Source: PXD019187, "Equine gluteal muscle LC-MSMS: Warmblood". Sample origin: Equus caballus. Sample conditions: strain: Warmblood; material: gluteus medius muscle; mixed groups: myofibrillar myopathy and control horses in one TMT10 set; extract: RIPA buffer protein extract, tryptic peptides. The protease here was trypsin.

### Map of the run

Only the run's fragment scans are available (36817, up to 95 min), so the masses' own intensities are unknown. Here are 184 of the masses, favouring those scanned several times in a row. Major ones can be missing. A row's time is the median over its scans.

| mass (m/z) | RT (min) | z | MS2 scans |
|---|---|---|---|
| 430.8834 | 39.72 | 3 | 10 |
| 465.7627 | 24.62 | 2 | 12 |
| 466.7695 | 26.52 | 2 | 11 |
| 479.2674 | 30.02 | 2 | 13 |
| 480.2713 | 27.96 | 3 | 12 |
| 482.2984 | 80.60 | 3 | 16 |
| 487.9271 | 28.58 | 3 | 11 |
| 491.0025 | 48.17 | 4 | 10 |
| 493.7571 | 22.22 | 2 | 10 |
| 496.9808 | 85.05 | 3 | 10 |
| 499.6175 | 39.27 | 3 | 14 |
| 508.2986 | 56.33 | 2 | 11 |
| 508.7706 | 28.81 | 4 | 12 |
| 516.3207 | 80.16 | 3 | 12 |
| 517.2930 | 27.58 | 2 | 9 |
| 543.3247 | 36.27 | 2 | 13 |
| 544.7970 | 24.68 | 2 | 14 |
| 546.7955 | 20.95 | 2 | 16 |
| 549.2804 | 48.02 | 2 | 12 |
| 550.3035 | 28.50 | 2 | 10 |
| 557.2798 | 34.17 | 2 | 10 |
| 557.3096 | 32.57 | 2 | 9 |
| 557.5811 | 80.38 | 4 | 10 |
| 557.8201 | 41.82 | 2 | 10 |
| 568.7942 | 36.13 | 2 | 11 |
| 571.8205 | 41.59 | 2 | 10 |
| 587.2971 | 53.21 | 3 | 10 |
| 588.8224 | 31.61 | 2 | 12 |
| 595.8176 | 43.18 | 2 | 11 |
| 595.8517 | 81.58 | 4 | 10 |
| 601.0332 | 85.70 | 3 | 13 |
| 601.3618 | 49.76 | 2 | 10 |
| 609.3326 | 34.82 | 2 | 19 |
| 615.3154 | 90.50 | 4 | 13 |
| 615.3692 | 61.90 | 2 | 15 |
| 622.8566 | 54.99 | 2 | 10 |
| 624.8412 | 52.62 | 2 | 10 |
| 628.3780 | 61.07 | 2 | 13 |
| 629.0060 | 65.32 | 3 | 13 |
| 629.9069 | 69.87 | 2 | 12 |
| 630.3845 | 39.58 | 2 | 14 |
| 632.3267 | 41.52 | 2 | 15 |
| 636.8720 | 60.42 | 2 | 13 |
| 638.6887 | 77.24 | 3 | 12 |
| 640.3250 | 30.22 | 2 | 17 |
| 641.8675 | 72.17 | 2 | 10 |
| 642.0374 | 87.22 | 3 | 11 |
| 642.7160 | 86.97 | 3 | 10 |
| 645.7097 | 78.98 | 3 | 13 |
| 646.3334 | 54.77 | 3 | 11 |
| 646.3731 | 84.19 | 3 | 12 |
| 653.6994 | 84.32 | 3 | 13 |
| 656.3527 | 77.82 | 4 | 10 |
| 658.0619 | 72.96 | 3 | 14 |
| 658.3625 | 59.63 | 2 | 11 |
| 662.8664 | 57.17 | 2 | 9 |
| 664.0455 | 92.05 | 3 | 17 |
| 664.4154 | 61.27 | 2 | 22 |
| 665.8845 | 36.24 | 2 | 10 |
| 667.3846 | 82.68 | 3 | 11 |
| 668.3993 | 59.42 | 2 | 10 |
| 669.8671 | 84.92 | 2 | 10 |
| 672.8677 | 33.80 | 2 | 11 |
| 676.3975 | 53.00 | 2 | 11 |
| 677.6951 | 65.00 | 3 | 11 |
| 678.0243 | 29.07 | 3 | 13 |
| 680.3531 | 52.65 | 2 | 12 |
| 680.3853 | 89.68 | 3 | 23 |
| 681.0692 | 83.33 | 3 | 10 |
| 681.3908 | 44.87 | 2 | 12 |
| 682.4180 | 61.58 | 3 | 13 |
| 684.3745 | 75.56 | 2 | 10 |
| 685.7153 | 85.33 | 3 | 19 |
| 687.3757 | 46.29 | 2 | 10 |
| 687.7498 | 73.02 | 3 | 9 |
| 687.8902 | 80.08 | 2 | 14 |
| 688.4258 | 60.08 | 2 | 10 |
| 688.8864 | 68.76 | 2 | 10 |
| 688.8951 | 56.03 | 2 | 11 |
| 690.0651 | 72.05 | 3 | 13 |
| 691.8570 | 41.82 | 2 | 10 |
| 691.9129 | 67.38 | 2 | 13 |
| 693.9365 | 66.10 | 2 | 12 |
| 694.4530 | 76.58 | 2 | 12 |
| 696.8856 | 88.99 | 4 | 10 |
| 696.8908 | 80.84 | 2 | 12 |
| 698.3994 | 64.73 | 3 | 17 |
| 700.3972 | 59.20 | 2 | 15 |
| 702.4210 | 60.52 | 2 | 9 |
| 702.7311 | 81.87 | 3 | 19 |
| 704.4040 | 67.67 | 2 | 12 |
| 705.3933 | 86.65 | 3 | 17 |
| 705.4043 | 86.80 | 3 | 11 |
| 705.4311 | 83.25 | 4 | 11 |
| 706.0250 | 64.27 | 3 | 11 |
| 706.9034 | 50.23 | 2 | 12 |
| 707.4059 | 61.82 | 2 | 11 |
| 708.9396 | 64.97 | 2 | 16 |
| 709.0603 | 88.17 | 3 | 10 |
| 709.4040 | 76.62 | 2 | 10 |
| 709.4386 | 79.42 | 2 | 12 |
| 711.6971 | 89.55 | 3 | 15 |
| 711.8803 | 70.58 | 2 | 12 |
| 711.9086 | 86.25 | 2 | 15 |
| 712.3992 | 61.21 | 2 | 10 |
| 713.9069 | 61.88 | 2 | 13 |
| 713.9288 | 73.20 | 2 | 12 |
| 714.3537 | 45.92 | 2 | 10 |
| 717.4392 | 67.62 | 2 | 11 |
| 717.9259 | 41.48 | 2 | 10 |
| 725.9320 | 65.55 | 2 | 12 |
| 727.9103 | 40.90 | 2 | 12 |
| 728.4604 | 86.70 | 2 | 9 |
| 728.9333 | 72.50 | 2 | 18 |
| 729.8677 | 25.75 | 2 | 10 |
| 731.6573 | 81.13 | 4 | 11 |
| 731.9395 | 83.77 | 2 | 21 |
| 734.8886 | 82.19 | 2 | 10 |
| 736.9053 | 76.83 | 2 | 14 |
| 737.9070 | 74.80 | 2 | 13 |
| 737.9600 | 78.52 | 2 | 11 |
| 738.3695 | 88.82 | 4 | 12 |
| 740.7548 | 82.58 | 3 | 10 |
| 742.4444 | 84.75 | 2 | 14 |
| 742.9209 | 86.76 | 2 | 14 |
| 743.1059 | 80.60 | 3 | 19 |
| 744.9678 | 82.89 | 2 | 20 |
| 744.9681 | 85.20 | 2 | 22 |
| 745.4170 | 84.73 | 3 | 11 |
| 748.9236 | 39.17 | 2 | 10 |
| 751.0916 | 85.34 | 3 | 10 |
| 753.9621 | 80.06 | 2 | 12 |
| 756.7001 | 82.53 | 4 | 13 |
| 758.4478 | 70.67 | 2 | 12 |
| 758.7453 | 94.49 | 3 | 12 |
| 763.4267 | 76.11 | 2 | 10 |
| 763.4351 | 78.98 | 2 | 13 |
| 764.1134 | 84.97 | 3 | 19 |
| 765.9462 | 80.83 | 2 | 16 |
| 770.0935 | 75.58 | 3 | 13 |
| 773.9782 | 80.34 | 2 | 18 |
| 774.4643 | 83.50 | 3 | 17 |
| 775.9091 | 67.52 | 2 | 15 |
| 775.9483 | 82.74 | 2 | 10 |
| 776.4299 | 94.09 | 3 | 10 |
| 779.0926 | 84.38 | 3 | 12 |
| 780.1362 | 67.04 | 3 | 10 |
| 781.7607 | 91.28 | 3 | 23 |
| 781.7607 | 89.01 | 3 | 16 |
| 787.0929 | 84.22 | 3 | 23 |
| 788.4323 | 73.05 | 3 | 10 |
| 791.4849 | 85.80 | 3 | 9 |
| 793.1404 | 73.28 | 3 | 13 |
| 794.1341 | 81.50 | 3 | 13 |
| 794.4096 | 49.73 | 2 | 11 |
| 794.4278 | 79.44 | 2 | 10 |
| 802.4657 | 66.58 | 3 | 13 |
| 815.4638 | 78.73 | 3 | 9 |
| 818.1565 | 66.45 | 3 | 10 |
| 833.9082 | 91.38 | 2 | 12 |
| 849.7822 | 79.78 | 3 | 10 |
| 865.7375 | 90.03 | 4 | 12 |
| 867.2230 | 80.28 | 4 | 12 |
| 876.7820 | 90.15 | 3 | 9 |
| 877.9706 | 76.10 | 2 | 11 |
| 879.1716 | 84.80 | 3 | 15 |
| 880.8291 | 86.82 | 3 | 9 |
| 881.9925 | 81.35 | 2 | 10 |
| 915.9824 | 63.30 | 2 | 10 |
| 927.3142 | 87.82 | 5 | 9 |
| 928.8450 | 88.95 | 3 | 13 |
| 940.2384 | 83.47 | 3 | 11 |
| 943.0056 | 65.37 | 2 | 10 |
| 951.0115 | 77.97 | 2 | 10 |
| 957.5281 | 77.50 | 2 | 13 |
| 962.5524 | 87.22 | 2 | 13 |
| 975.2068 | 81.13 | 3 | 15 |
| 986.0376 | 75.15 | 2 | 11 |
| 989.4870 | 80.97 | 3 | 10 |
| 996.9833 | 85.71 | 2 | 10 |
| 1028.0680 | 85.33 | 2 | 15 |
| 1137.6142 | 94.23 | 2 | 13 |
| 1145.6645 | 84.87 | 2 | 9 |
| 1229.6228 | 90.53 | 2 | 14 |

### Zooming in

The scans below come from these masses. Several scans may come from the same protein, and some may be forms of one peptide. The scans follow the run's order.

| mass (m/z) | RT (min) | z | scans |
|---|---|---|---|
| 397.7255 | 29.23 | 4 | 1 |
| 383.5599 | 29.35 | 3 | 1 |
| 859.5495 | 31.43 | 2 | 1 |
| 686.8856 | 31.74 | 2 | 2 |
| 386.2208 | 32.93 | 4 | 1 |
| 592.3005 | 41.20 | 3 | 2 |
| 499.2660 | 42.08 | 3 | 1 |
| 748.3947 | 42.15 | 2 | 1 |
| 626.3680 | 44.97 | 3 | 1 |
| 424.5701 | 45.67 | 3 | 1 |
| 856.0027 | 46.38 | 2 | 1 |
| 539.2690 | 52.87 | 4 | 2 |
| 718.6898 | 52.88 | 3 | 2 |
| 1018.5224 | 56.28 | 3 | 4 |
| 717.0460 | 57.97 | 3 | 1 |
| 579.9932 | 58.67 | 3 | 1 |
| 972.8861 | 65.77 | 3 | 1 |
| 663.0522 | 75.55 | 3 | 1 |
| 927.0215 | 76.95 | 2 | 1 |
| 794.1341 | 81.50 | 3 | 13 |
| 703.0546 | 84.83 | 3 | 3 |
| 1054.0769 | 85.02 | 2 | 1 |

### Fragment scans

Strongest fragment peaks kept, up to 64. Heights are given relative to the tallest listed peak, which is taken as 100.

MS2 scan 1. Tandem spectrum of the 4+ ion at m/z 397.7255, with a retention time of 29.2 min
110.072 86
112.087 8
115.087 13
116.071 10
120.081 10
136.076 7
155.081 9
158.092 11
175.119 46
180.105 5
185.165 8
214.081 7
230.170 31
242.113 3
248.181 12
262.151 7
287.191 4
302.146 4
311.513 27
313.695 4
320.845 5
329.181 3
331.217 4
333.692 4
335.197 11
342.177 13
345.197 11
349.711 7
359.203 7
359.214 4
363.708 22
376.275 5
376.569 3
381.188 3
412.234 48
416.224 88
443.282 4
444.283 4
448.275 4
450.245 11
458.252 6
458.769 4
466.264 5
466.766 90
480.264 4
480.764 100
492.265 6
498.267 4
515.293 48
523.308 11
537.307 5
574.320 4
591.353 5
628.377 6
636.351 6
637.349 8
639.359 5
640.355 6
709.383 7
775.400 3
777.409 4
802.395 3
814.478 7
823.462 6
Assignment: [TMT6plex]-EGPRGPHLVGPSR (confident)
From: Ryanodine receptor 1 (RYR1, A0A3Q2ID92)
Matched peaks:
480.76	b7(2+)
110.07	imm. H
515.29	y5
412.23	b6(2+)
175.12	y1
230.17	whole tag
363.71	b5(2+)
342.18	y3-NH3
158.09	y1-NH3
335.20	b4(2+)
155.08	GP internal
112.09	imm. R-NH3
359.20	y3
262.15	y2
709.38	b5-NH3
628.38	y6
823.46	b6
320.85	b7(3+)
180.11	y3(2+)
537.31	b8(2+)
359.21	b1
498.27	y5-NH3
331.22	a1
242.11	GPS internal

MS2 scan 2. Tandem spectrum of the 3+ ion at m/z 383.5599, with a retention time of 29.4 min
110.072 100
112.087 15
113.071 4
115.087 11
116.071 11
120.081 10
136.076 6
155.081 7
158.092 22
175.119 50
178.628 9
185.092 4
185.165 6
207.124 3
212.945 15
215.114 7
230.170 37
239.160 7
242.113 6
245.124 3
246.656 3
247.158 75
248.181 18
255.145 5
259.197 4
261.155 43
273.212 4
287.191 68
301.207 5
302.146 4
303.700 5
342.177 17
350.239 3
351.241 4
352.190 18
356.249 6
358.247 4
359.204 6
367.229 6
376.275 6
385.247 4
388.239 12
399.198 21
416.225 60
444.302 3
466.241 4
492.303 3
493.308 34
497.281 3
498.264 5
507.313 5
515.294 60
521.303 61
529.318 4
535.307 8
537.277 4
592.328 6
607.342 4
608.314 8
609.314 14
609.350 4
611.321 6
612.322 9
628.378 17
Compared with scan 1, this peptide measures about 439.22 Da lighter. Shared peaks include that scan's y1, y3, y5 and y6. Moved by the same mass, divided by the ion's charge: scan 1's b7(2+) to 261.16 (b3(2+) here).
Assignment: [TMT6plex]-GPHLVGPSR (confident)
From: Ryanodine receptor 1 (RYR1, A0A3Q2ID92)
Matched peaks:
110.07	imm. H
287.19	b1
521.30	b3
515.29	y5
416.23	y4
175.12	y1
261.16	b3(2+)
230.17	whole tag
493.31	a3
158.09	y1-NH3
399.20	y4-NH3
342.18	y3-NH3
628.38	y6
112.09	imm. R-NH3
155.08	GP internal
359.20	y3
242.11	GPS internal
367.23	b5(2+)
356.25	a2
498.26	y5-NH3
185.09	PS internal
259.20	a1
245.12	y2-NH3
497.28	y5-H2O

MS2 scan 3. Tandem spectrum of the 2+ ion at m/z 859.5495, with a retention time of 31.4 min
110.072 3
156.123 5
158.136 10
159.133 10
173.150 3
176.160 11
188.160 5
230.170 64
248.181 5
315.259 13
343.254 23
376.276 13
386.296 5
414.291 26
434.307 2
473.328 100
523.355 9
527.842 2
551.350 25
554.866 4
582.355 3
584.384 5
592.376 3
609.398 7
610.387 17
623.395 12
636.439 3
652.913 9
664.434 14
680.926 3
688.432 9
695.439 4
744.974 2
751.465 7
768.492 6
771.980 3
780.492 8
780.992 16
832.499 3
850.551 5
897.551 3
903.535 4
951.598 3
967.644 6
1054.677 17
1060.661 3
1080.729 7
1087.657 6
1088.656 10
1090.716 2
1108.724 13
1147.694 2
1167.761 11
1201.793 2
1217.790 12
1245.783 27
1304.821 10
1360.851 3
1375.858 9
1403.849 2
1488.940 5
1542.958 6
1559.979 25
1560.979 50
Assignment: [TMT6plex]-LAHLSK[TMT6plex]HPK[TMT6plex] (confident)
From: Creatine kinase M-type (CKM, F7BR99)
Matched peaks:
473.33	y2
230.17	whole tag
1245.78	b7
414.29	b2
551.35	b3
343.25	b1
1054.68	y5
610.39	y3
664.43	b4
1108.72	b6
376.28	y1
315.26	a1
623.40	b7(2+)
1217.79	a7
1167.76	y6
1304.82	y7
652.91	y7(2+)
688.43	y8(2+)
1375.86	y8
523.36	a3
751.47	b5
1080.73	a6
967.64	y4
850.55	prec-H2O(2+)
584.38	y6(2+)
386.30	a2
554.87	b6(2+)
695.44	HLSK[TMT6plex] internal
636.44	a4
592.38	y3-H2O
582.36	SK[TMT6plex]H internal
110.07	imm. H
527.84	y5(2+)
1090.72	b6-H2O

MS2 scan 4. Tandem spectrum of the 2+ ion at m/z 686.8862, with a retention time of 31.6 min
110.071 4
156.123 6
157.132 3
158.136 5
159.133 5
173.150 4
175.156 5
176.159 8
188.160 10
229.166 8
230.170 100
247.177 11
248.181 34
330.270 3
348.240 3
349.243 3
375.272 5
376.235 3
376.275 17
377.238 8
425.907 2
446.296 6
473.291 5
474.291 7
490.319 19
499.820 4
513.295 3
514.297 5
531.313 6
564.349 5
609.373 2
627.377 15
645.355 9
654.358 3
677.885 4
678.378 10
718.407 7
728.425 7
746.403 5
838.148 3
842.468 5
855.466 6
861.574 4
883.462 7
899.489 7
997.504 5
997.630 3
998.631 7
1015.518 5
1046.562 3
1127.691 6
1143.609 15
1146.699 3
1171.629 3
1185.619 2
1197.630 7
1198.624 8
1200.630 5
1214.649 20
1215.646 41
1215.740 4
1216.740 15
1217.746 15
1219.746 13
Assignment: [TMT6plex]-PFGNTHNK[TMT6plex] (confident)
From: Creatine kinase M-type (CKM, F7BR99)
Matched peaks:
230.17	whole tag
490.32	y2
376.28	y1
627.38	y3
678.38	prec-NH3(2+)
645.36	b4
728.43	y4
899.49	y6
883.46	b6
474.29	b2
718.41	a5
446.30	a2
531.31	b3
855.47	a6
842.47	y5
746.40	b5
997.50	b7
473.29	y2-NH3
110.07	imm. H
677.89	prec-H2O(2+)
1046.56	y7
609.37	y3-H2O

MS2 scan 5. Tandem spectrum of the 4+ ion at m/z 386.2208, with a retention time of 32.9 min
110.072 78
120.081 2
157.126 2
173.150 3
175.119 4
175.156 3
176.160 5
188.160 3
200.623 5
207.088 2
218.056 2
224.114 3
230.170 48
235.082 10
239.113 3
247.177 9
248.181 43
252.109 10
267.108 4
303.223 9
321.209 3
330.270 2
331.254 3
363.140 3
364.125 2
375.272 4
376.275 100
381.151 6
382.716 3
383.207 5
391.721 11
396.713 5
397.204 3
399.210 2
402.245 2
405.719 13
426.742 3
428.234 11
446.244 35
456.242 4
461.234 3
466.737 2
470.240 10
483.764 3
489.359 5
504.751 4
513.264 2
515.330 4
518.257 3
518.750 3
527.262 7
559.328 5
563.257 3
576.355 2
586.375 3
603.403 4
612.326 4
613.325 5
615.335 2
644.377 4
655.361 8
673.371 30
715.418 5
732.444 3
Assignment: [TMT6plex]-TDLNHENLK[TMT6plex] (confident)
From: Creatine kinase M-type (CKM, F7BR99)
Matched peaks:
376.28	y1
110.07	imm. H
230.17	whole tag
446.24	b2
673.37	b4
405.72	b5(2+)
428.23	b2-H2O
252.11	NH internal
470.24	b6(2+)
303.22	a1
655.36	b4-H2O
527.26	b7(2+)
381.15	NHE internal
559.33	b3
715.42	y4-NH3
489.36	y2
396.71	b5-H2O(2+)
267.11	HE internal
603.40	y3
586.38	y3-NH3
732.44	y4
461.23	b6-H2O(2+)
397.20	b5-NH3(2+)
363.14	NHE-H2O internal
518.26	b7-H2O(2+)
224.11	NH-CO internal
426.74	y5-NH3(2+)
518.75	b7-NH3(2+)
483.76	y6-NH3(2+)
239.11	HE-CO internal

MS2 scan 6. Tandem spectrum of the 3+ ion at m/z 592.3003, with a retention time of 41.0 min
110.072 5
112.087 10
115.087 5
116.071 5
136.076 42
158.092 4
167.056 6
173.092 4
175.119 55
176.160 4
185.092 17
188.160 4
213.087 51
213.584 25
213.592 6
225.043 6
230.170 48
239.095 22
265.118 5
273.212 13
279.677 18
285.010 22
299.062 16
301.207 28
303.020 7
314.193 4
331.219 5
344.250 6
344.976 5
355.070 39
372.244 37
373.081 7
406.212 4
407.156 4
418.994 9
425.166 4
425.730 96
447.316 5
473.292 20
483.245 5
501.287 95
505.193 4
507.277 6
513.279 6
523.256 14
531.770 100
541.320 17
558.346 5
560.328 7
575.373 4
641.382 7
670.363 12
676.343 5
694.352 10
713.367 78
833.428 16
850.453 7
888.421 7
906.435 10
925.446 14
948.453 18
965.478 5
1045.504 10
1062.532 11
Assignment: [TMT6plex]-AAEPDPDYENLRR (confident)
From: Ryanodine receptor 1 (RYR1, A0A3Q2ID92)
Matched peaks:
531.77	y8(2+)
425.73	y6(2+)
501.29	b3
713.37	b5
175.12	y1
213.09	PD internal
230.17	whole tag
136.08	imm. Y
372.24	b2
301.21	b1
473.29	a3
948.45	y7-NH3
279.68	y4(2+)
185.09	PD-CO internal
541.32	y4-NH3
833.43	y6-NH3
925.45	b7
523.26	y8-NH3(2+)
273.21	a1
670.36	y5-NH3
1062.53	y8
1045.50	y8-NH3
112.09	imm. R-NH3
850.45	y6
344.25	a2
513.28	ENLR internal
965.48	y7
483.25	y7(2+)
331.22	y2
558.35	y4
505.19	PDYE internal
314.19	y2-NH3
407.16	YEN internal
425.17	PDPD internal
158.09	y1-NH3

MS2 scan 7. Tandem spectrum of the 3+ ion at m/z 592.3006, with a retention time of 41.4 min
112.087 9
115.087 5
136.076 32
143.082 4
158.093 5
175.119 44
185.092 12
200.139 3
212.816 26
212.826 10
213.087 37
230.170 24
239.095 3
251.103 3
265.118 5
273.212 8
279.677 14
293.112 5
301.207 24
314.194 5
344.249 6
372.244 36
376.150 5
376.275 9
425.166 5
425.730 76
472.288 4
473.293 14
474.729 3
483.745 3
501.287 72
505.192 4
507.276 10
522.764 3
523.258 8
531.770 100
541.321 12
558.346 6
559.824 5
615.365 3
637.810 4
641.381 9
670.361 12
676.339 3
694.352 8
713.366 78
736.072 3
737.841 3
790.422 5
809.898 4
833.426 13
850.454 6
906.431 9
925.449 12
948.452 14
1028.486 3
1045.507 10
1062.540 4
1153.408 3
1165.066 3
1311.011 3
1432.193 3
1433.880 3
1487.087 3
Same precursor as scan 6 and at about the same time. The peaks in common include scan 6's b7, y1, y4, y4(2+), y6, y6(2+), y8 and y8(2+).
Assignment: [TMT6plex]-AAEPDPDYENLRR (confident)
From: Ryanodine receptor 1 (RYR1, A0A3Q2ID92)
Matched peaks:
531.77	y8(2+)
713.37	b5
425.73	y6(2+)
501.29	b3
175.12	y1
213.09	PD internal
372.24	b2
136.08	imm. Y
230.17	whole tag
301.21	b1
473.29	a3
279.68	y4(2+)
948.45	y7-NH3
833.43	y6-NH3
925.45	b7
541.32	y4-NH3
670.36	y5-NH3
185.09	PD-CO internal
1045.51	y8-NH3
112.09	imm. R-NH3
523.26	y8-NH3(2+)
273.21	a1
558.35	y4
850.45	y6
344.25	a2
425.17	PDPD internal
376.15	PDY internal
158.09	y1-NH3
293.11	YE internal
314.19	y2-NH3
265.12	YE-CO internal
637.81	y10(2+)
1062.54	y8
505.19	PDYE internal
474.73	y7-NH3(2+)
522.76	y8-H2O(2+)

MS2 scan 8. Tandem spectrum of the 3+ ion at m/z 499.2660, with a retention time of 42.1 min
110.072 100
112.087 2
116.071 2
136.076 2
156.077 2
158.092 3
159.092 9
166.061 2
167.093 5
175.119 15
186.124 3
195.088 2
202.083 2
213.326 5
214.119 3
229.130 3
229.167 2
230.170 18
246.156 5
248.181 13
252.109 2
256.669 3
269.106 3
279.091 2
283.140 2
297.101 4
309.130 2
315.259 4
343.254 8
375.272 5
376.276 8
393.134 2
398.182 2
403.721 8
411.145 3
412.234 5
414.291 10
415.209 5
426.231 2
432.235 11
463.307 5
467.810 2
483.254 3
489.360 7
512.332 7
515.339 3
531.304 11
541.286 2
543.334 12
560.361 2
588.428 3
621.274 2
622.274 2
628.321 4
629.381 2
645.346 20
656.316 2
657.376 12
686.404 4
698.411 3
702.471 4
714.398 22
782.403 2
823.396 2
Assignment: [TMT6plex]-LAENGHNVWAR (confident)
From: Ryanodine receptor 1 (RYR1, A0A3Q2ID92)
Matched peaks:
110.07	imm. H
714.40	b5
645.35	y5
230.17	whole tag
175.12	y1
657.38	b4
543.33	b3
432.24	y3
531.30	y4
414.29	b2
159.09	imm. W
343.25	b1
415.21	y3-NH3
167.09	GH-CO internal
246.16	y2
686.40	a5
315.26	a1
628.32	y5-NH3
483.25	b7(2+)
158.09	y1-NH3
186.12	NV-CO internal
214.12	NV internal
229.13	y2-NH3
515.34	a3
252.11	HN internal
195.09	GH internal
782.40	y6
629.38	a4
426.23	b6(2+)
112.09	imm. R-NH3
309.13	NGH internal

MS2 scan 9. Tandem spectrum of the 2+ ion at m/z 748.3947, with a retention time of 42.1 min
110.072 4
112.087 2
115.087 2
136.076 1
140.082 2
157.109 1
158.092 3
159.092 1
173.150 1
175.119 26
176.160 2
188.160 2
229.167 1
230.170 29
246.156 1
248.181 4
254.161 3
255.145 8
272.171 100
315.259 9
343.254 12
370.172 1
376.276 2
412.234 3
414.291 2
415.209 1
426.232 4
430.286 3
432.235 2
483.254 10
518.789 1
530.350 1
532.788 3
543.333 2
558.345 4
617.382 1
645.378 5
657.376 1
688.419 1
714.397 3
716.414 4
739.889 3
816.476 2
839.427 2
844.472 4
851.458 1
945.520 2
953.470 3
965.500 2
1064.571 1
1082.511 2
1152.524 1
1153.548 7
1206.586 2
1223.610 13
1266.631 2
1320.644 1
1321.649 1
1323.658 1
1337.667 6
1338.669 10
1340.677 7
Same neutral mass as scan 8, at another charge and at about the same time. The peaks in common include scan 8's b3, b4, b5, b6(2+), b7(2+), y1, y2 and y3.
Assignment: [TMT6plex]-LAENGHNVWAR (confident)
From: Ryanodine receptor 1 (RYR1, A0A3Q2ID92)
Matched peaks:
230.17	whole tag
175.12	y1
343.25	b1
483.25	b7(2+)
315.26	a1
1153.55	y10
426.23	b6(2+)
110.07	imm. H
953.47	y8
158.09	y1-NH3
532.79	b8(2+)
739.89	prec-NH3(2+)
714.40	b5
414.29	b2
1082.51	y9
112.09	imm. R-NH3
965.50	b7
543.33	b3
839.43	y7
432.24	y3
657.38	b4
851.46	b6
1064.57	b8
246.16	y2
159.09	imm. W
415.21	y3-NH3
157.11	y1-H2O
Probable co-eluting peptide: [TMT6plex]-ISQSAQTYDPR, charge 2, m/z 747.88; its peaks: y2 272.17, b2 430.29, b3 558.35, b4 645.38, b5 716.41, b6 844.47, b7 945.52, y10 1152.52, b9 1223.61

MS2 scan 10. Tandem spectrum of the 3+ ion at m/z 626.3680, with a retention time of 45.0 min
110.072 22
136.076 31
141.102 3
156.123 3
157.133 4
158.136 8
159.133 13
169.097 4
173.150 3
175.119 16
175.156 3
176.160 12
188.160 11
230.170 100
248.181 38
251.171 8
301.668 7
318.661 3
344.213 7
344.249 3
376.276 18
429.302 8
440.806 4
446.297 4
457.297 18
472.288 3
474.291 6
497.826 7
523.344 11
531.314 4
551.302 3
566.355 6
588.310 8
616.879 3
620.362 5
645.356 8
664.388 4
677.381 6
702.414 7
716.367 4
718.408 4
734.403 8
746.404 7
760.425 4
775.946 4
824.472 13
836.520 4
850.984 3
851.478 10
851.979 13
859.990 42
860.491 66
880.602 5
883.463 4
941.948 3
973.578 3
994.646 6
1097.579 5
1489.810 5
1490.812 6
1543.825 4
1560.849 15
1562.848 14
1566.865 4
Against scan 4, the neutral mass is about 504.32 Da heavier. Shared peaks include that scan's b2, b3, b4, b5, b6 and y1. Shifted by that mass: scan 4's y2 to 994.65 (y4 here).
Assignment: [TMT6plex]-PFGNTHNK[TMT6plex]FK[TMT6plex] (confident)
From: Creatine kinase M-type (CKM, F7BR99)
Matched peaks:
230.17	whole tag
110.07	imm. H
376.28	y1
523.34	y2
645.36	b4
746.40	b5
702.41	y8(2+)
497.83	y4(2+)
474.29	b2
994.65	y4
566.36	y5(2+)
620.36	prec-H2O(3+)
880.60	y3
775.95	y9(2+)
446.30	a2
883.46	b6
718.41	a5
531.31	b3
440.81	y3(2+)
616.88	y6(2+)

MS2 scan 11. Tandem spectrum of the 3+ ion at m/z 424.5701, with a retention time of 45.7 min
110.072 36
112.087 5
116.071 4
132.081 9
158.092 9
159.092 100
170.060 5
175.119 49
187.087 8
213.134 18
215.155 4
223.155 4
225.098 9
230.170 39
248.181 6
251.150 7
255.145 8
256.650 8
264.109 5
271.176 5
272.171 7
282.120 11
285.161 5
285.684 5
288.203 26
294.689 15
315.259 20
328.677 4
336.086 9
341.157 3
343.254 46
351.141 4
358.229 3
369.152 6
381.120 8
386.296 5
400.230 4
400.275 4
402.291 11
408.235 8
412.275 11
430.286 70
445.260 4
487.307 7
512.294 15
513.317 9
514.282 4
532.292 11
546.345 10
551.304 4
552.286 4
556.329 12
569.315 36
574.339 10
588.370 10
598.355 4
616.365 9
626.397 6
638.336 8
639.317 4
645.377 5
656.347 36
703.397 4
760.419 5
Assignment: [TMT6plex]-ISWSGSHLR (confident)
From: Ryanodine receptor 1 (RYR1, A0A3Q2ID92)
Matched peaks:
159.09	imm. W
430.29	b2
175.12	y1
343.25	b1
230.17	whole tag
110.07	imm. H
569.32	y5
656.35	y6
288.20	y2
315.26	a1
213.13	y3(2+)
512.29	y4
282.12	GSH internal
412.28	b2-H2O
402.29	a2
588.37	a3
225.10	SH internal
158.09	y1-NH3
616.37	b3
256.65	y4(2+)
638.34	y6-H2O
408.24	y3-NH3
251.15	HL internal
369.15	SGSH internal
112.09	imm. R-NH3
285.16	y5(2+)
271.18	y2-NH3
264.11	GSH-H2O internal
760.42	b5
552.29	y5-NH3
551.30	y5-H2O
223.16	HL-CO internal
703.40	b4
328.68	y6(2+)
639.32	y6-NH3
598.36	b3-H2O

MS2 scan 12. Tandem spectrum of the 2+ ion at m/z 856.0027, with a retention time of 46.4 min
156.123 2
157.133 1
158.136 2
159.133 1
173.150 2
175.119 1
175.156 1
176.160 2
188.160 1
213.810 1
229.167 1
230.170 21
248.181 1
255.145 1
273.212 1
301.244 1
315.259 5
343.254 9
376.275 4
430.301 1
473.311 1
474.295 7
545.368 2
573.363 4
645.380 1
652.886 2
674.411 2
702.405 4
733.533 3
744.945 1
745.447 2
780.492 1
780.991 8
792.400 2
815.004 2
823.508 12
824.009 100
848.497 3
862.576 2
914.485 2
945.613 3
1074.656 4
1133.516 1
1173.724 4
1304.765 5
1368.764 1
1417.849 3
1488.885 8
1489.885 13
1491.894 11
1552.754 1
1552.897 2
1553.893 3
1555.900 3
Assignment: [TMT6plex]-LMVEM[Oxidation]EK[TMT6plex]K[TMT6plex] (fairly confident)
From: Creatine kinase M-type (CKM, F7BR99)
Matched peaks:
824.01	prec-CH4SO(2+)
230.17	whole tag
343.25	b1
474.30	b2
1304.77	y7-CH4SO
315.26	a1
376.28	y1
1074.66	y5-CH4SO
702.41	b4
573.36	b3
1173.72	y6-CH4SO
945.61	y4-CH4SO
733.53	y2
674.41	a4
545.37	a3
862.58	y3
914.49	b6-CH4SO
1368.76	y7

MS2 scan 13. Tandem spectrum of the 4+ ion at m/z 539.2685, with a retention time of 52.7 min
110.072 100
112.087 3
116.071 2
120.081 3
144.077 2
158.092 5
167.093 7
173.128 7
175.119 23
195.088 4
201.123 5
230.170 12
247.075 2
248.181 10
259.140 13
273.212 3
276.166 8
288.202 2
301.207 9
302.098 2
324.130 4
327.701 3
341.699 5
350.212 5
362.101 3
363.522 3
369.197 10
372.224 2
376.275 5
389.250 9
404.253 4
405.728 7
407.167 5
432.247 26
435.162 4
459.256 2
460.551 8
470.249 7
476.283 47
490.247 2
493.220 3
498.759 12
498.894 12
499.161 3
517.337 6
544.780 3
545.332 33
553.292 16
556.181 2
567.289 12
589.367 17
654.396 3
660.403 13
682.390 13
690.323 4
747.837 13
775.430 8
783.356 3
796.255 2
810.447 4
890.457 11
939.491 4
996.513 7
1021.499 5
Assignment: [TMT6plex]-AMLHQEGHMDDALSLTR (confident)
From: Ryanodine receptor 1 (RYR1, A0A3Q2ID92)
Matched peaks:
110.07	imm. H
476.28	y4
545.33	b3
432.25	b2
175.12	y1
589.37	y5
682.39	b4
259.14	y2-NH3
747.84	b11(2+)
660.40	y6
230.17	whole tag
498.89	b11(3+)
498.76	b7(2+)
567.29	b8(2+)
890.46	y8
301.21	b1
389.25	y3
775.43	y7
460.55	b10(3+)
276.17	y2
167.09	GH-CO internal
996.51	b7
470.25	b6(2+)
405.73	b5(2+)
173.13	LS-CO internal
517.34	a3
158.09	y1-NH3
341.70	b4(2+)
1021.50	y9
201.12	LS internal
939.49	b6
195.09	GH internal
810.45	b5
404.25	a2
690.32	b10(2+)
324.13	EGH internal
654.40	a4
362.10	MDD internal
783.36	b12(2+)
273.21	a1
499.16	HMDD internal
112.09	imm. R-NH3
490.25	b7-NH3(2+)
372.22	y3-NH3
247.08	MD internal
459.26	y4-NH3
302.10	DDA internal

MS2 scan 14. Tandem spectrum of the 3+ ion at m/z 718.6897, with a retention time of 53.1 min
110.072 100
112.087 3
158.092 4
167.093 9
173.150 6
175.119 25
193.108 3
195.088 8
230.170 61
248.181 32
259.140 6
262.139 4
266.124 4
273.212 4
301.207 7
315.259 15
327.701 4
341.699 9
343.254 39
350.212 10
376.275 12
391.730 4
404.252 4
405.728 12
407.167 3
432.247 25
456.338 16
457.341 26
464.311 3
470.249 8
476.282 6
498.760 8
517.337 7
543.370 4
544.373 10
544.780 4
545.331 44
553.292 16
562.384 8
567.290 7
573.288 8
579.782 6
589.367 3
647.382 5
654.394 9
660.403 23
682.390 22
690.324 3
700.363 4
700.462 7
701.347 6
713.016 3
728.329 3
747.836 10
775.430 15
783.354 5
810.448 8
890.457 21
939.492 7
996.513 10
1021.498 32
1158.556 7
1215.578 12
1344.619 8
The same neutral mass as scan 13, at another charge and at about the same time. The peaks in common include scan 13's b12(2+), y1, y4, y5, y6, y7, y8 and y9.
Assignment: [TMT6plex]-AMLHQEGHMDDALSLTR (confident)
From: Ryanodine receptor 1 (RYR1, A0A3Q2ID92)
Matched peaks:
110.07	imm. H
230.17	whole tag
545.33	b3
1021.50	y9
175.12	y1
432.25	b2
660.40	y6
682.39	b4
890.46	y8
775.43	y7
405.73	b5(2+)
1215.58	y11
747.84	b11(2+)
996.51	b7
167.09	GH-CO internal
341.70	b4(2+)
654.39	a4
498.76	b7(2+)
195.09	GH internal
1344.62	y12
810.45	b5
470.25	b6(2+)
301.21	b1
1158.56	y10
517.34	a3
939.49	b6
567.29	b8(2+)
476.28	y4
579.78	y10(2+)
259.14	y2-NH3
783.35	b12(2+)
158.09	y1-NH3
404.25	a2
266.12	HQ internal
273.21	a1
589.37	y5
112.09	imm. R-NH3
713.02	prec-NH3(3+)
690.32	b10(2+)
728.33	y13-NH3(2+)

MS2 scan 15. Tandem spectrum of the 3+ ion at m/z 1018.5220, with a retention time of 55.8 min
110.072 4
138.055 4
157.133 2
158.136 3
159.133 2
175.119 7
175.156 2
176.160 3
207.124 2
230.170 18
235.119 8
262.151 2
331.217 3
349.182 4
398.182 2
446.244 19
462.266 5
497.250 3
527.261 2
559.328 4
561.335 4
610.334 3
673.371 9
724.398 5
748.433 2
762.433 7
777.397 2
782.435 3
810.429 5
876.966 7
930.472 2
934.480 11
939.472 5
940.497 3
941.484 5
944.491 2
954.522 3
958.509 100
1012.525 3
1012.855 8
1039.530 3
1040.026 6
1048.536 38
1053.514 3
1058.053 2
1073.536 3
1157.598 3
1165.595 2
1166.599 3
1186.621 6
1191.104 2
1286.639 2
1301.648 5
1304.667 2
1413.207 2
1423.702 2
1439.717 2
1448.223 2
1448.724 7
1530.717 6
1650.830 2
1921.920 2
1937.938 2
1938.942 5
Relative to scan 5, this peptide measures about 1511.69 Da heavier. Shared peaks include that scan's b2, b3, b4 and b7(2+).
Assignment: [TMT6plex]-TDLNHENLK[TMT6plex]GGDDLDPHYVLSSR (confident)
From: Creatine kinase M-type (CKM, F7BR99)
Matched peaks:
958.51	y8
1048.54	b15(2+)
446.24	b2
230.17	whole tag
934.48	b13(2+)
673.37	b4
1012.86	prec-NH3(3+)
235.12	PH internal
762.43	b9(2+)
876.97	b12(2+)
175.12	y1
1040.03	b15-NH3(2+)
1186.62	y10
1530.72	y14
1301.65	y11
724.40	y6
462.27	y4
810.43	b5
941.48	y8-NH3
939.47	b6
559.33	b3
110.07	imm. H
561.34	y5
349.18	y3
1012.53	prec-H2O(3+)
1053.51	b7
331.22	b1
940.50	y8-H2O
1166.60	b8
782.44	b10-NH3(2+)
1039.53	b15-H2O(2+)
497.25	PHYV internal
610.33	PHYVL internal
1073.54	y9
398.18	PHY internal
1058.05	y17(2+)
207.12	PH-CO internal
1304.67	y21(2+)
262.15	y2
1165.60	b17(2+)
527.26	b7(2+)
944.49	y15(2+)
1191.10	y19(2+)

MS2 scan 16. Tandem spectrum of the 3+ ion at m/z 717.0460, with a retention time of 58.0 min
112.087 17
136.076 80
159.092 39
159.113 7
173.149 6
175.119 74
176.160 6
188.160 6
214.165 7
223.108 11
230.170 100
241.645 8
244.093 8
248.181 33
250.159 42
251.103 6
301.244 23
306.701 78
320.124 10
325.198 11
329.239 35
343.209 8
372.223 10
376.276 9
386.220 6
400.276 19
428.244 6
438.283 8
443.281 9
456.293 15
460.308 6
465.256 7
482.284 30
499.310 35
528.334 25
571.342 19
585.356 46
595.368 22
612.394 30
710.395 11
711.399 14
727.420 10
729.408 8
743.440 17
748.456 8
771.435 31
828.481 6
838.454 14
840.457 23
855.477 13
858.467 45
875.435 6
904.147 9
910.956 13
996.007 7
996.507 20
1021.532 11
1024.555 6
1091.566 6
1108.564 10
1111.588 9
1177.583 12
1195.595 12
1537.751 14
Assignment: [TMT6plex]-VAQGWSYSSVQDIPARR (confident)
From: Ryanodine receptor 1 (RYR1, A0A3Q2ID92)
Matched peaks:
230.17	whole tag
136.08	imm. Y
306.70	y5(2+)
175.12	y1
585.36	b4
858.47	b6
250.16	y4(2+)
159.09	imm. W
499.31	y4
329.24	b1
771.44	b5
482.28	y4-NH3
612.39	y5
528.33	b3
840.46	b6-H2O
301.24	a1
595.37	y5-NH3
400.28	b2
743.44	a5
112.09	imm. R-NH3
1537.75	b12
838.45	y7-NH3
855.48	y7
910.96	y16(2+)
1177.58	b9-H2O
1195.60	b9
325.20	PAR internal
223.11	SY-CO internal
710.40	y6-NH3
1021.53	b7
727.42	y6
1108.56	b8
1111.59	y10-NH3
241.65	y4-NH3(2+)
244.09	QD internal
438.28	IPAR internal
428.24	y7(2+)
251.10	SY internal
1024.56	y9-NH3
875.44	y15(2+)

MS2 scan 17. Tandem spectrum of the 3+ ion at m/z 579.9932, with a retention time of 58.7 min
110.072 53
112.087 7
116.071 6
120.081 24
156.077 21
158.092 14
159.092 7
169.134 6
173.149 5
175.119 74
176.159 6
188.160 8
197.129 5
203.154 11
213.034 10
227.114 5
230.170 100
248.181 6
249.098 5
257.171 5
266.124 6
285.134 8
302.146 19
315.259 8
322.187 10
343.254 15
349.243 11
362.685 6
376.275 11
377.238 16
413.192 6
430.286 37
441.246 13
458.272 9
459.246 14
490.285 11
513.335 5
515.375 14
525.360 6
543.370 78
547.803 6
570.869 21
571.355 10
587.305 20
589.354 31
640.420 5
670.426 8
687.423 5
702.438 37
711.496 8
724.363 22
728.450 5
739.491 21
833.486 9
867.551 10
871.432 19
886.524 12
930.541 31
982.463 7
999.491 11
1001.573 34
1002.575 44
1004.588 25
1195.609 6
Assignment: [TMT6plex]-LSLPVQFHQHFR (confident)
From: Ryanodine receptor 1 (RYR1, A0A3Q2ID92)
Matched peaks:
230.17	whole tag
543.37	b3
175.12	y1
110.07	imm. H
430.29	b2
120.08	imm. F
724.36	y5
739.49	b5
587.31	y4
871.43	y6
343.25	b1
158.09	y1-NH3
459.25	y3
515.38	a3
999.49	y7
867.55	b6
322.19	y2
711.50	a5
315.26	a1
285.13	FH internal
982.46	y7-NH3
112.09	imm. R-NH3
169.13	PV-CO internal
266.12	HQ internal
1195.61	y9
525.36	b3-H2O
362.69	y5(2+)
413.19	QFH internal
640.42	b4
197.13	PV internal

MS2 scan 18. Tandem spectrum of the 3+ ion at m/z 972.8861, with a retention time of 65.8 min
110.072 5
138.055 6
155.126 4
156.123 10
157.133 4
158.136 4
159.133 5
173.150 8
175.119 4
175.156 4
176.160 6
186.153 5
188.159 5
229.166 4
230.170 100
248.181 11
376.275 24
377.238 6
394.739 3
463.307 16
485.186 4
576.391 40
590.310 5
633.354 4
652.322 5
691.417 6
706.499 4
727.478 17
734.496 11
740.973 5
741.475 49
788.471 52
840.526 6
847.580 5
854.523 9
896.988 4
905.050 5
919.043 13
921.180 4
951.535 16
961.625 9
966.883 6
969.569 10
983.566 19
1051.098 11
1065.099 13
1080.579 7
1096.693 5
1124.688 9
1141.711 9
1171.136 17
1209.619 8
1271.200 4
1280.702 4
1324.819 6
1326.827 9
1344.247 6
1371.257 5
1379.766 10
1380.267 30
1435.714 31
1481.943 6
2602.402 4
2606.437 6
Assignment: [TMT6plex]-FK[TMT6plex]LNYK[TMT6plex]PEEEYPDLSK[TMT6plex] (confident)
From: Creatine kinase M-type (CKM, F7BR99)
Matched peaks:
230.17	whole tag
788.47	y5
741.48	b6(2+)
576.39	y3
1435.71	y10
376.28	y1
983.57	b10(2+)
1171.14	b13(2+)
463.31	y2
951.54	y6
1065.10	b11(2+)
919.04	b9(2+)
734.50	b2
1124.69	b5
961.63	b4
854.52	b8(2+)
1209.62	y8
1080.58	y7
966.88	prec-H2O(3+)
1481.94	b6
377.24	b1
691.42	y4
1096.69	a5
847.58	b3
1271.20	b15(2+)
896.99	y11(2+)
485.19	PEEE internal
706.50	a2
394.74	y5(2+)

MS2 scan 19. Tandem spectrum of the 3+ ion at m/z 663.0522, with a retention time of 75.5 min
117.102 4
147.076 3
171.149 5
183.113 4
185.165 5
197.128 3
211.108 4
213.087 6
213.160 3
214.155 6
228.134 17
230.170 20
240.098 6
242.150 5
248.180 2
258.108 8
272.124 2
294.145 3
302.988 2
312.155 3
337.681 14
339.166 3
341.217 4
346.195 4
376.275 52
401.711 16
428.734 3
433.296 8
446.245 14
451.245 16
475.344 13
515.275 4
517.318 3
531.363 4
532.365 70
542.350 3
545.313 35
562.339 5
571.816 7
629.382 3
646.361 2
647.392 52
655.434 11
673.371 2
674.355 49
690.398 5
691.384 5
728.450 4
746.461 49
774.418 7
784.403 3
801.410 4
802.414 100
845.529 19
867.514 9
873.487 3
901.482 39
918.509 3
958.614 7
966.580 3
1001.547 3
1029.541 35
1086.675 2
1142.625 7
Assignment: [TMT6plex]-SEVEQVQLVVDGVK[TMT6plex] (confident)
From: Creatine kinase M-type (CKM, F7BR99)
Matched peaks:
802.41	b5
532.37	y3
376.28	y1
647.39	y4
746.46	y5
674.36	b4
901.48	b6
1029.54	b7
545.31	b3
230.17	whole tag
845.53	y6
228.13	QV internal
446.25	b2
475.34	y2
258.11	EQ internal
958.61	y7
1142.63	b8
774.42	a5
240.10	EQ-H2O internal
214.16	QL-CO internal
242.15	QL internal
185.17	LV-CO internal
728.45	y5-H2O
341.22	VQL internal
873.49	a6
517.32	a3
213.16	LV internal
1001.55	a7
784.40	b5-H2O
629.38	y4-H2O
272.12	VDG internal
646.36	a4
1086.68	y8

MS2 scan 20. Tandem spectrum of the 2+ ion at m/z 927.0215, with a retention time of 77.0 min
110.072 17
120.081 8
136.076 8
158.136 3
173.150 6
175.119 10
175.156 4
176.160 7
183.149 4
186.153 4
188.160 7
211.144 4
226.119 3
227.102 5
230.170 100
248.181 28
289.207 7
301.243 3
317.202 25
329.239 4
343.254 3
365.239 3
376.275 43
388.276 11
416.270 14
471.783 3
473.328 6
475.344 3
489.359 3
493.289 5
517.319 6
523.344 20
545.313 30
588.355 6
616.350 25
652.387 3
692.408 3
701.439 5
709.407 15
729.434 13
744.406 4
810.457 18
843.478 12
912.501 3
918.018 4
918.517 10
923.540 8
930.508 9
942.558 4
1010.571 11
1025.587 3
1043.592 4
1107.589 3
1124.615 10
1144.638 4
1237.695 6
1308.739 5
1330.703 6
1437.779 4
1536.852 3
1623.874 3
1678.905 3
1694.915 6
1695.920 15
Assignment: [TMT6plex]-SVEALNSLTGEFK[TMT6plex] (confident)
From: Creatine kinase M-type (CKM, F7BR99)
Matched peaks:
230.17	whole tag
376.28	y1
545.31	b3
317.20	b1
616.35	b4
523.34	y2
810.46	y5
709.41	y4
416.27	b2
729.43	b5
843.48	b6
1010.57	y7
388.28	a2
1124.62	y8
918.52	prec-NH3(2+)
930.51	b7
120.08	imm. F
923.54	y6
289.21	a1
517.32	a3
1237.70	y9
1330.70	b11
588.36	a4
1308.74	y10
701.44	a5
1144.64	b9
918.02	prec-H2O(2+)
1043.59	b8
1437.78	y11
652.39	y3
1536.85	y12
1107.59	y8-NH3
912.50	b7-H2O
1025.59	b8-H2O

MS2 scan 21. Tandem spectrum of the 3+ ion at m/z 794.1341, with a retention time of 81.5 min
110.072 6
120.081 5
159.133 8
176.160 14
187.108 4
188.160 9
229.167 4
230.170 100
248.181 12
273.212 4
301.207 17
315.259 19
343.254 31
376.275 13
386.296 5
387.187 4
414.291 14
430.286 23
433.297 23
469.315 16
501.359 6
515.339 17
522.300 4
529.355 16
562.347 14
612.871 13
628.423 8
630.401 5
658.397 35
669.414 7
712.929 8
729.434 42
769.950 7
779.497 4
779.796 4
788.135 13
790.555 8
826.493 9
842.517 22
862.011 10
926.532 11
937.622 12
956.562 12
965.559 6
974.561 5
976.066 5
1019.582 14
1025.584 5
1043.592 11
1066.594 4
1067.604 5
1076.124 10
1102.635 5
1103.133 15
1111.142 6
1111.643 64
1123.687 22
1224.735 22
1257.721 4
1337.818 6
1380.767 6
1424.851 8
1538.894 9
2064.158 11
Assignment: [TMT6plex]-LSVEALNSLTGEFK[TMT6plex]GK[TMT6plex] (confident)
From: Creatine kinase M-type (CKM, F7BR99)
Matched peaks:
230.17	whole tag
729.43	b5
658.40	b4
343.25	b1
433.30	y2
430.29	b2
842.52	b6
1224.74	y7
1123.69	y6
315.26	a1
469.32	y4(2+)
529.36	b3
562.35	y6(2+)
1019.58	y15(2+)
612.87	y7(2+)
788.14	prec-H2O(3+)
376.28	y1
956.56	b7
937.62	y4
1043.59	b8
926.53	y13(2+)
862.01	y12(2+)
826.49	y11(2+)
1538.89	y10
712.93	y9(2+)
1424.85	y9
790.56	y3
769.95	y10(2+)
669.41	y8(2+)
965.56	b14-H2O(2+)
501.36	a3
1337.82	y8
120.08	imm. F
976.07	y14(2+)
1025.58	b8-H2O
974.56	b14(2+)
630.40	a4
387.19	SVEA internal
1257.72	b10
187.11	SV internal

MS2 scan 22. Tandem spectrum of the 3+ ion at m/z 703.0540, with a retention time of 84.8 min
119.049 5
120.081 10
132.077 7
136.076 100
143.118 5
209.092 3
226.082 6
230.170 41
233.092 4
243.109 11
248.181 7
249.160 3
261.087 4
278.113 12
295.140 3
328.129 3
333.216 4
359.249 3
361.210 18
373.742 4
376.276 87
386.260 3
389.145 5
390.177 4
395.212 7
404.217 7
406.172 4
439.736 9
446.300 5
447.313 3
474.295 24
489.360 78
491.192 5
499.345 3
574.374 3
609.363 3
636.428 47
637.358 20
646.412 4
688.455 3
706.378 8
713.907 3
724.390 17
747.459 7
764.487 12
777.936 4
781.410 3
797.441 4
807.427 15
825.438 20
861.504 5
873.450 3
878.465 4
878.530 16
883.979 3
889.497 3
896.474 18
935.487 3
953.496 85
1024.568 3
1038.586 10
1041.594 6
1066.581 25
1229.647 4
Assignment: [TMT6plex]-MIYSTAGLYNQFIK[TMT6plex] (confident)
From: Ryanodine receptor 1 (RYR1, A0A3Q2ID92)
Matched peaks:
136.08	imm. Y
376.28	y1
953.50	b7
489.36	y2
636.43	y3
230.17	whole tag
1066.58	b8
474.30	b2
637.36	b3
825.44	b5
361.21	b1
896.47	b6
724.39	b4
878.53	y5
807.43	b5-H2O
278.11	YN internal
764.49	y4
243.11	NQ internal
1038.59	a8
120.08	imm. F
706.38	b4-H2O
747.46	y4-NH3
1041.59	y6
861.50	y5-NH3
446.30	a2
333.22	a1
406.17	YNQ internal
878.47	b6-H2O
797.44	a5
390.18	NQF internal
1229.65	b9
1024.57	y6-NH3
609.36	a3
935.49	b7-H2O
359.25	y1-NH3

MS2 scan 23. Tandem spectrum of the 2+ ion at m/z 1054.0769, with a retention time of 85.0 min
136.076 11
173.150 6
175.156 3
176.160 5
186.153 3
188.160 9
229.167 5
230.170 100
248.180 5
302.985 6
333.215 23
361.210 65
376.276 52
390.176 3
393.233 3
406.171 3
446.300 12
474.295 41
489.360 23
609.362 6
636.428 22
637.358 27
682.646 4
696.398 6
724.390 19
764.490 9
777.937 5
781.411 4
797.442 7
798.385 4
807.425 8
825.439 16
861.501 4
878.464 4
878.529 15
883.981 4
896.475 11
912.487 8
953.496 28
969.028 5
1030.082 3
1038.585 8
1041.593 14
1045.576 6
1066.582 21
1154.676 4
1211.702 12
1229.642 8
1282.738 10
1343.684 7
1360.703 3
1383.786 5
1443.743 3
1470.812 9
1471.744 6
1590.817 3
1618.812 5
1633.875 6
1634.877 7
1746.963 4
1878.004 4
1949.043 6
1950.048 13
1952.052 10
The same neutral mass as scan 22, in a different charge state and at about the same time. Shared peaks include that scan's b8, b9, y1, y2, y3, y4, y5 and y6.
Assignment: [TMT6plex]-MIYSTAGLYNQFIK[TMT6plex] (confident)
From: Ryanodine receptor 1 (RYR1, A0A3Q2ID92)
Matched peaks:
230.17	whole tag
361.21	b1
376.28	y1
474.30	b2
953.50	b7
637.36	b3
333.22	a1
489.36	y2
636.43	y3
1066.58	b8
724.39	b4
825.44	b5
878.53	y5
1041.59	y6
446.30	a2
1211.70	y8
896.48	b6
136.08	imm. Y
1282.74	y9
1470.81	y11
764.49	y4
1038.59	a8
1229.64	b9
807.43	b5-H2O
1634.88	y12 iso1
1343.68	b10
797.44	a5
696.40	a4
1633.88	y12
1045.58	prec-NH3(2+)
609.36	a3
1471.74	b11
1618.81	b12
1383.79	y10
878.46	b6-H2O
1154.68	y7
1746.96	y13
861.50	y5-NH3
390.18	NQF internal
1590.82	a12
1443.74	a11
406.17	YNQ internal

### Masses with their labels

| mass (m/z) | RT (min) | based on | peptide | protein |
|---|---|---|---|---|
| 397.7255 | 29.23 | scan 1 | [TMT6plex]-EGPRGPHLVGPSR | RYR1 |
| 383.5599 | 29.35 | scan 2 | [TMT6plex]-GPHLVGPSR | RYR1 |
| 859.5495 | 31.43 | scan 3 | [TMT6plex]-LAHLSK[TMT6plex]HPK[TMT6plex] | CKM |
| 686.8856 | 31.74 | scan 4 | [TMT6plex]-PFGNTHNK[TMT6plex] | CKM |
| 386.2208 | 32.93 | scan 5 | [TMT6plex]-TDLNHENLK[TMT6plex] | CKM |
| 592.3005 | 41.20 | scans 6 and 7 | [TMT6plex]-AAEPDPDYENLRR | RYR1 |
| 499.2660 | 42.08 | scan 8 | [TMT6plex]-LAENGHNVWAR | RYR1 |
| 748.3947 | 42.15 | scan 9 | [TMT6plex]-LAENGHNVWAR | RYR1 |
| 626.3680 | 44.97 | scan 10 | [TMT6plex]-PFGNTHNK[TMT6plex]FK[TMT6plex] | CKM |
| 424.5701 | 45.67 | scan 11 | [TMT6plex]-ISWSGSHLR | RYR1 |
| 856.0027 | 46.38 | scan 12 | [TMT6plex]-LMVEM[Oxidation]EK[TMT6plex]K[TMT6plex] | CKM |
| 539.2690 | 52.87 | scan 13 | [TMT6plex]-AMLHQEGHMDDALSLTR | RYR1 |
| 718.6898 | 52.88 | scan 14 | [TMT6plex]-AMLHQEGHMDDALSLTR | RYR1 |
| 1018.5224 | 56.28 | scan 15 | [TMT6plex]-TDLNHENLK[TMT6plex]GGDDLDPHYVLSSR | CKM |
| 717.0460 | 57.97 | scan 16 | [TMT6plex]-VAQGWSYSSVQDIPARR | RYR1 |
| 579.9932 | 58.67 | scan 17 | [TMT6plex]-LSLPVQFHQHFR | RYR1 |
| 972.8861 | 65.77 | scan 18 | [TMT6plex]-FK[TMT6plex]LNYK[TMT6plex]PEEEYPDLSK[TMT6plex] | CKM |
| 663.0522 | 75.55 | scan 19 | [TMT6plex]-SEVEQVQLVVDGVK[TMT6plex] | CKM |
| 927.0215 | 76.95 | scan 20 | [TMT6plex]-SVEALNSLTGEFK[TMT6plex] | CKM |
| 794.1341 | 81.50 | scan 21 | [TMT6plex]-LSVEALNSLTGEFK[TMT6plex]GK[TMT6plex] | CKM |
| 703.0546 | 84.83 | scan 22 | [TMT6plex]-MIYSTAGLYNQFIK[TMT6plex] | RYR1 |
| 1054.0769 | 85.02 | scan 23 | [TMT6plex]-MIYSTAGLYNQFIK[TMT6plex] | RYR1 |

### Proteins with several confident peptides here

- Scans 1, 2, 6, 7, 8, 9, 11, 13, 14, 16, 17, 22 and 23: 9 peptides of Ryanodine receptor 1 (RYR1, A0A3Q2ID92). These scans cover residues 267-275, 376-392, 403-416, 832-844, 988-998, 1001-1017, 1291-1302 and 1325-1337 of its 5038 residues.
- Scans 3, 4, 5, 10, 12, 15, 18, 19, 20 and 21: 10 peptides of Creatine kinase M-type (CKM, F7BR99). These scans cover residues 2-25, 108-130, 157-172, 299-307 and 345-366 of its 381 residues.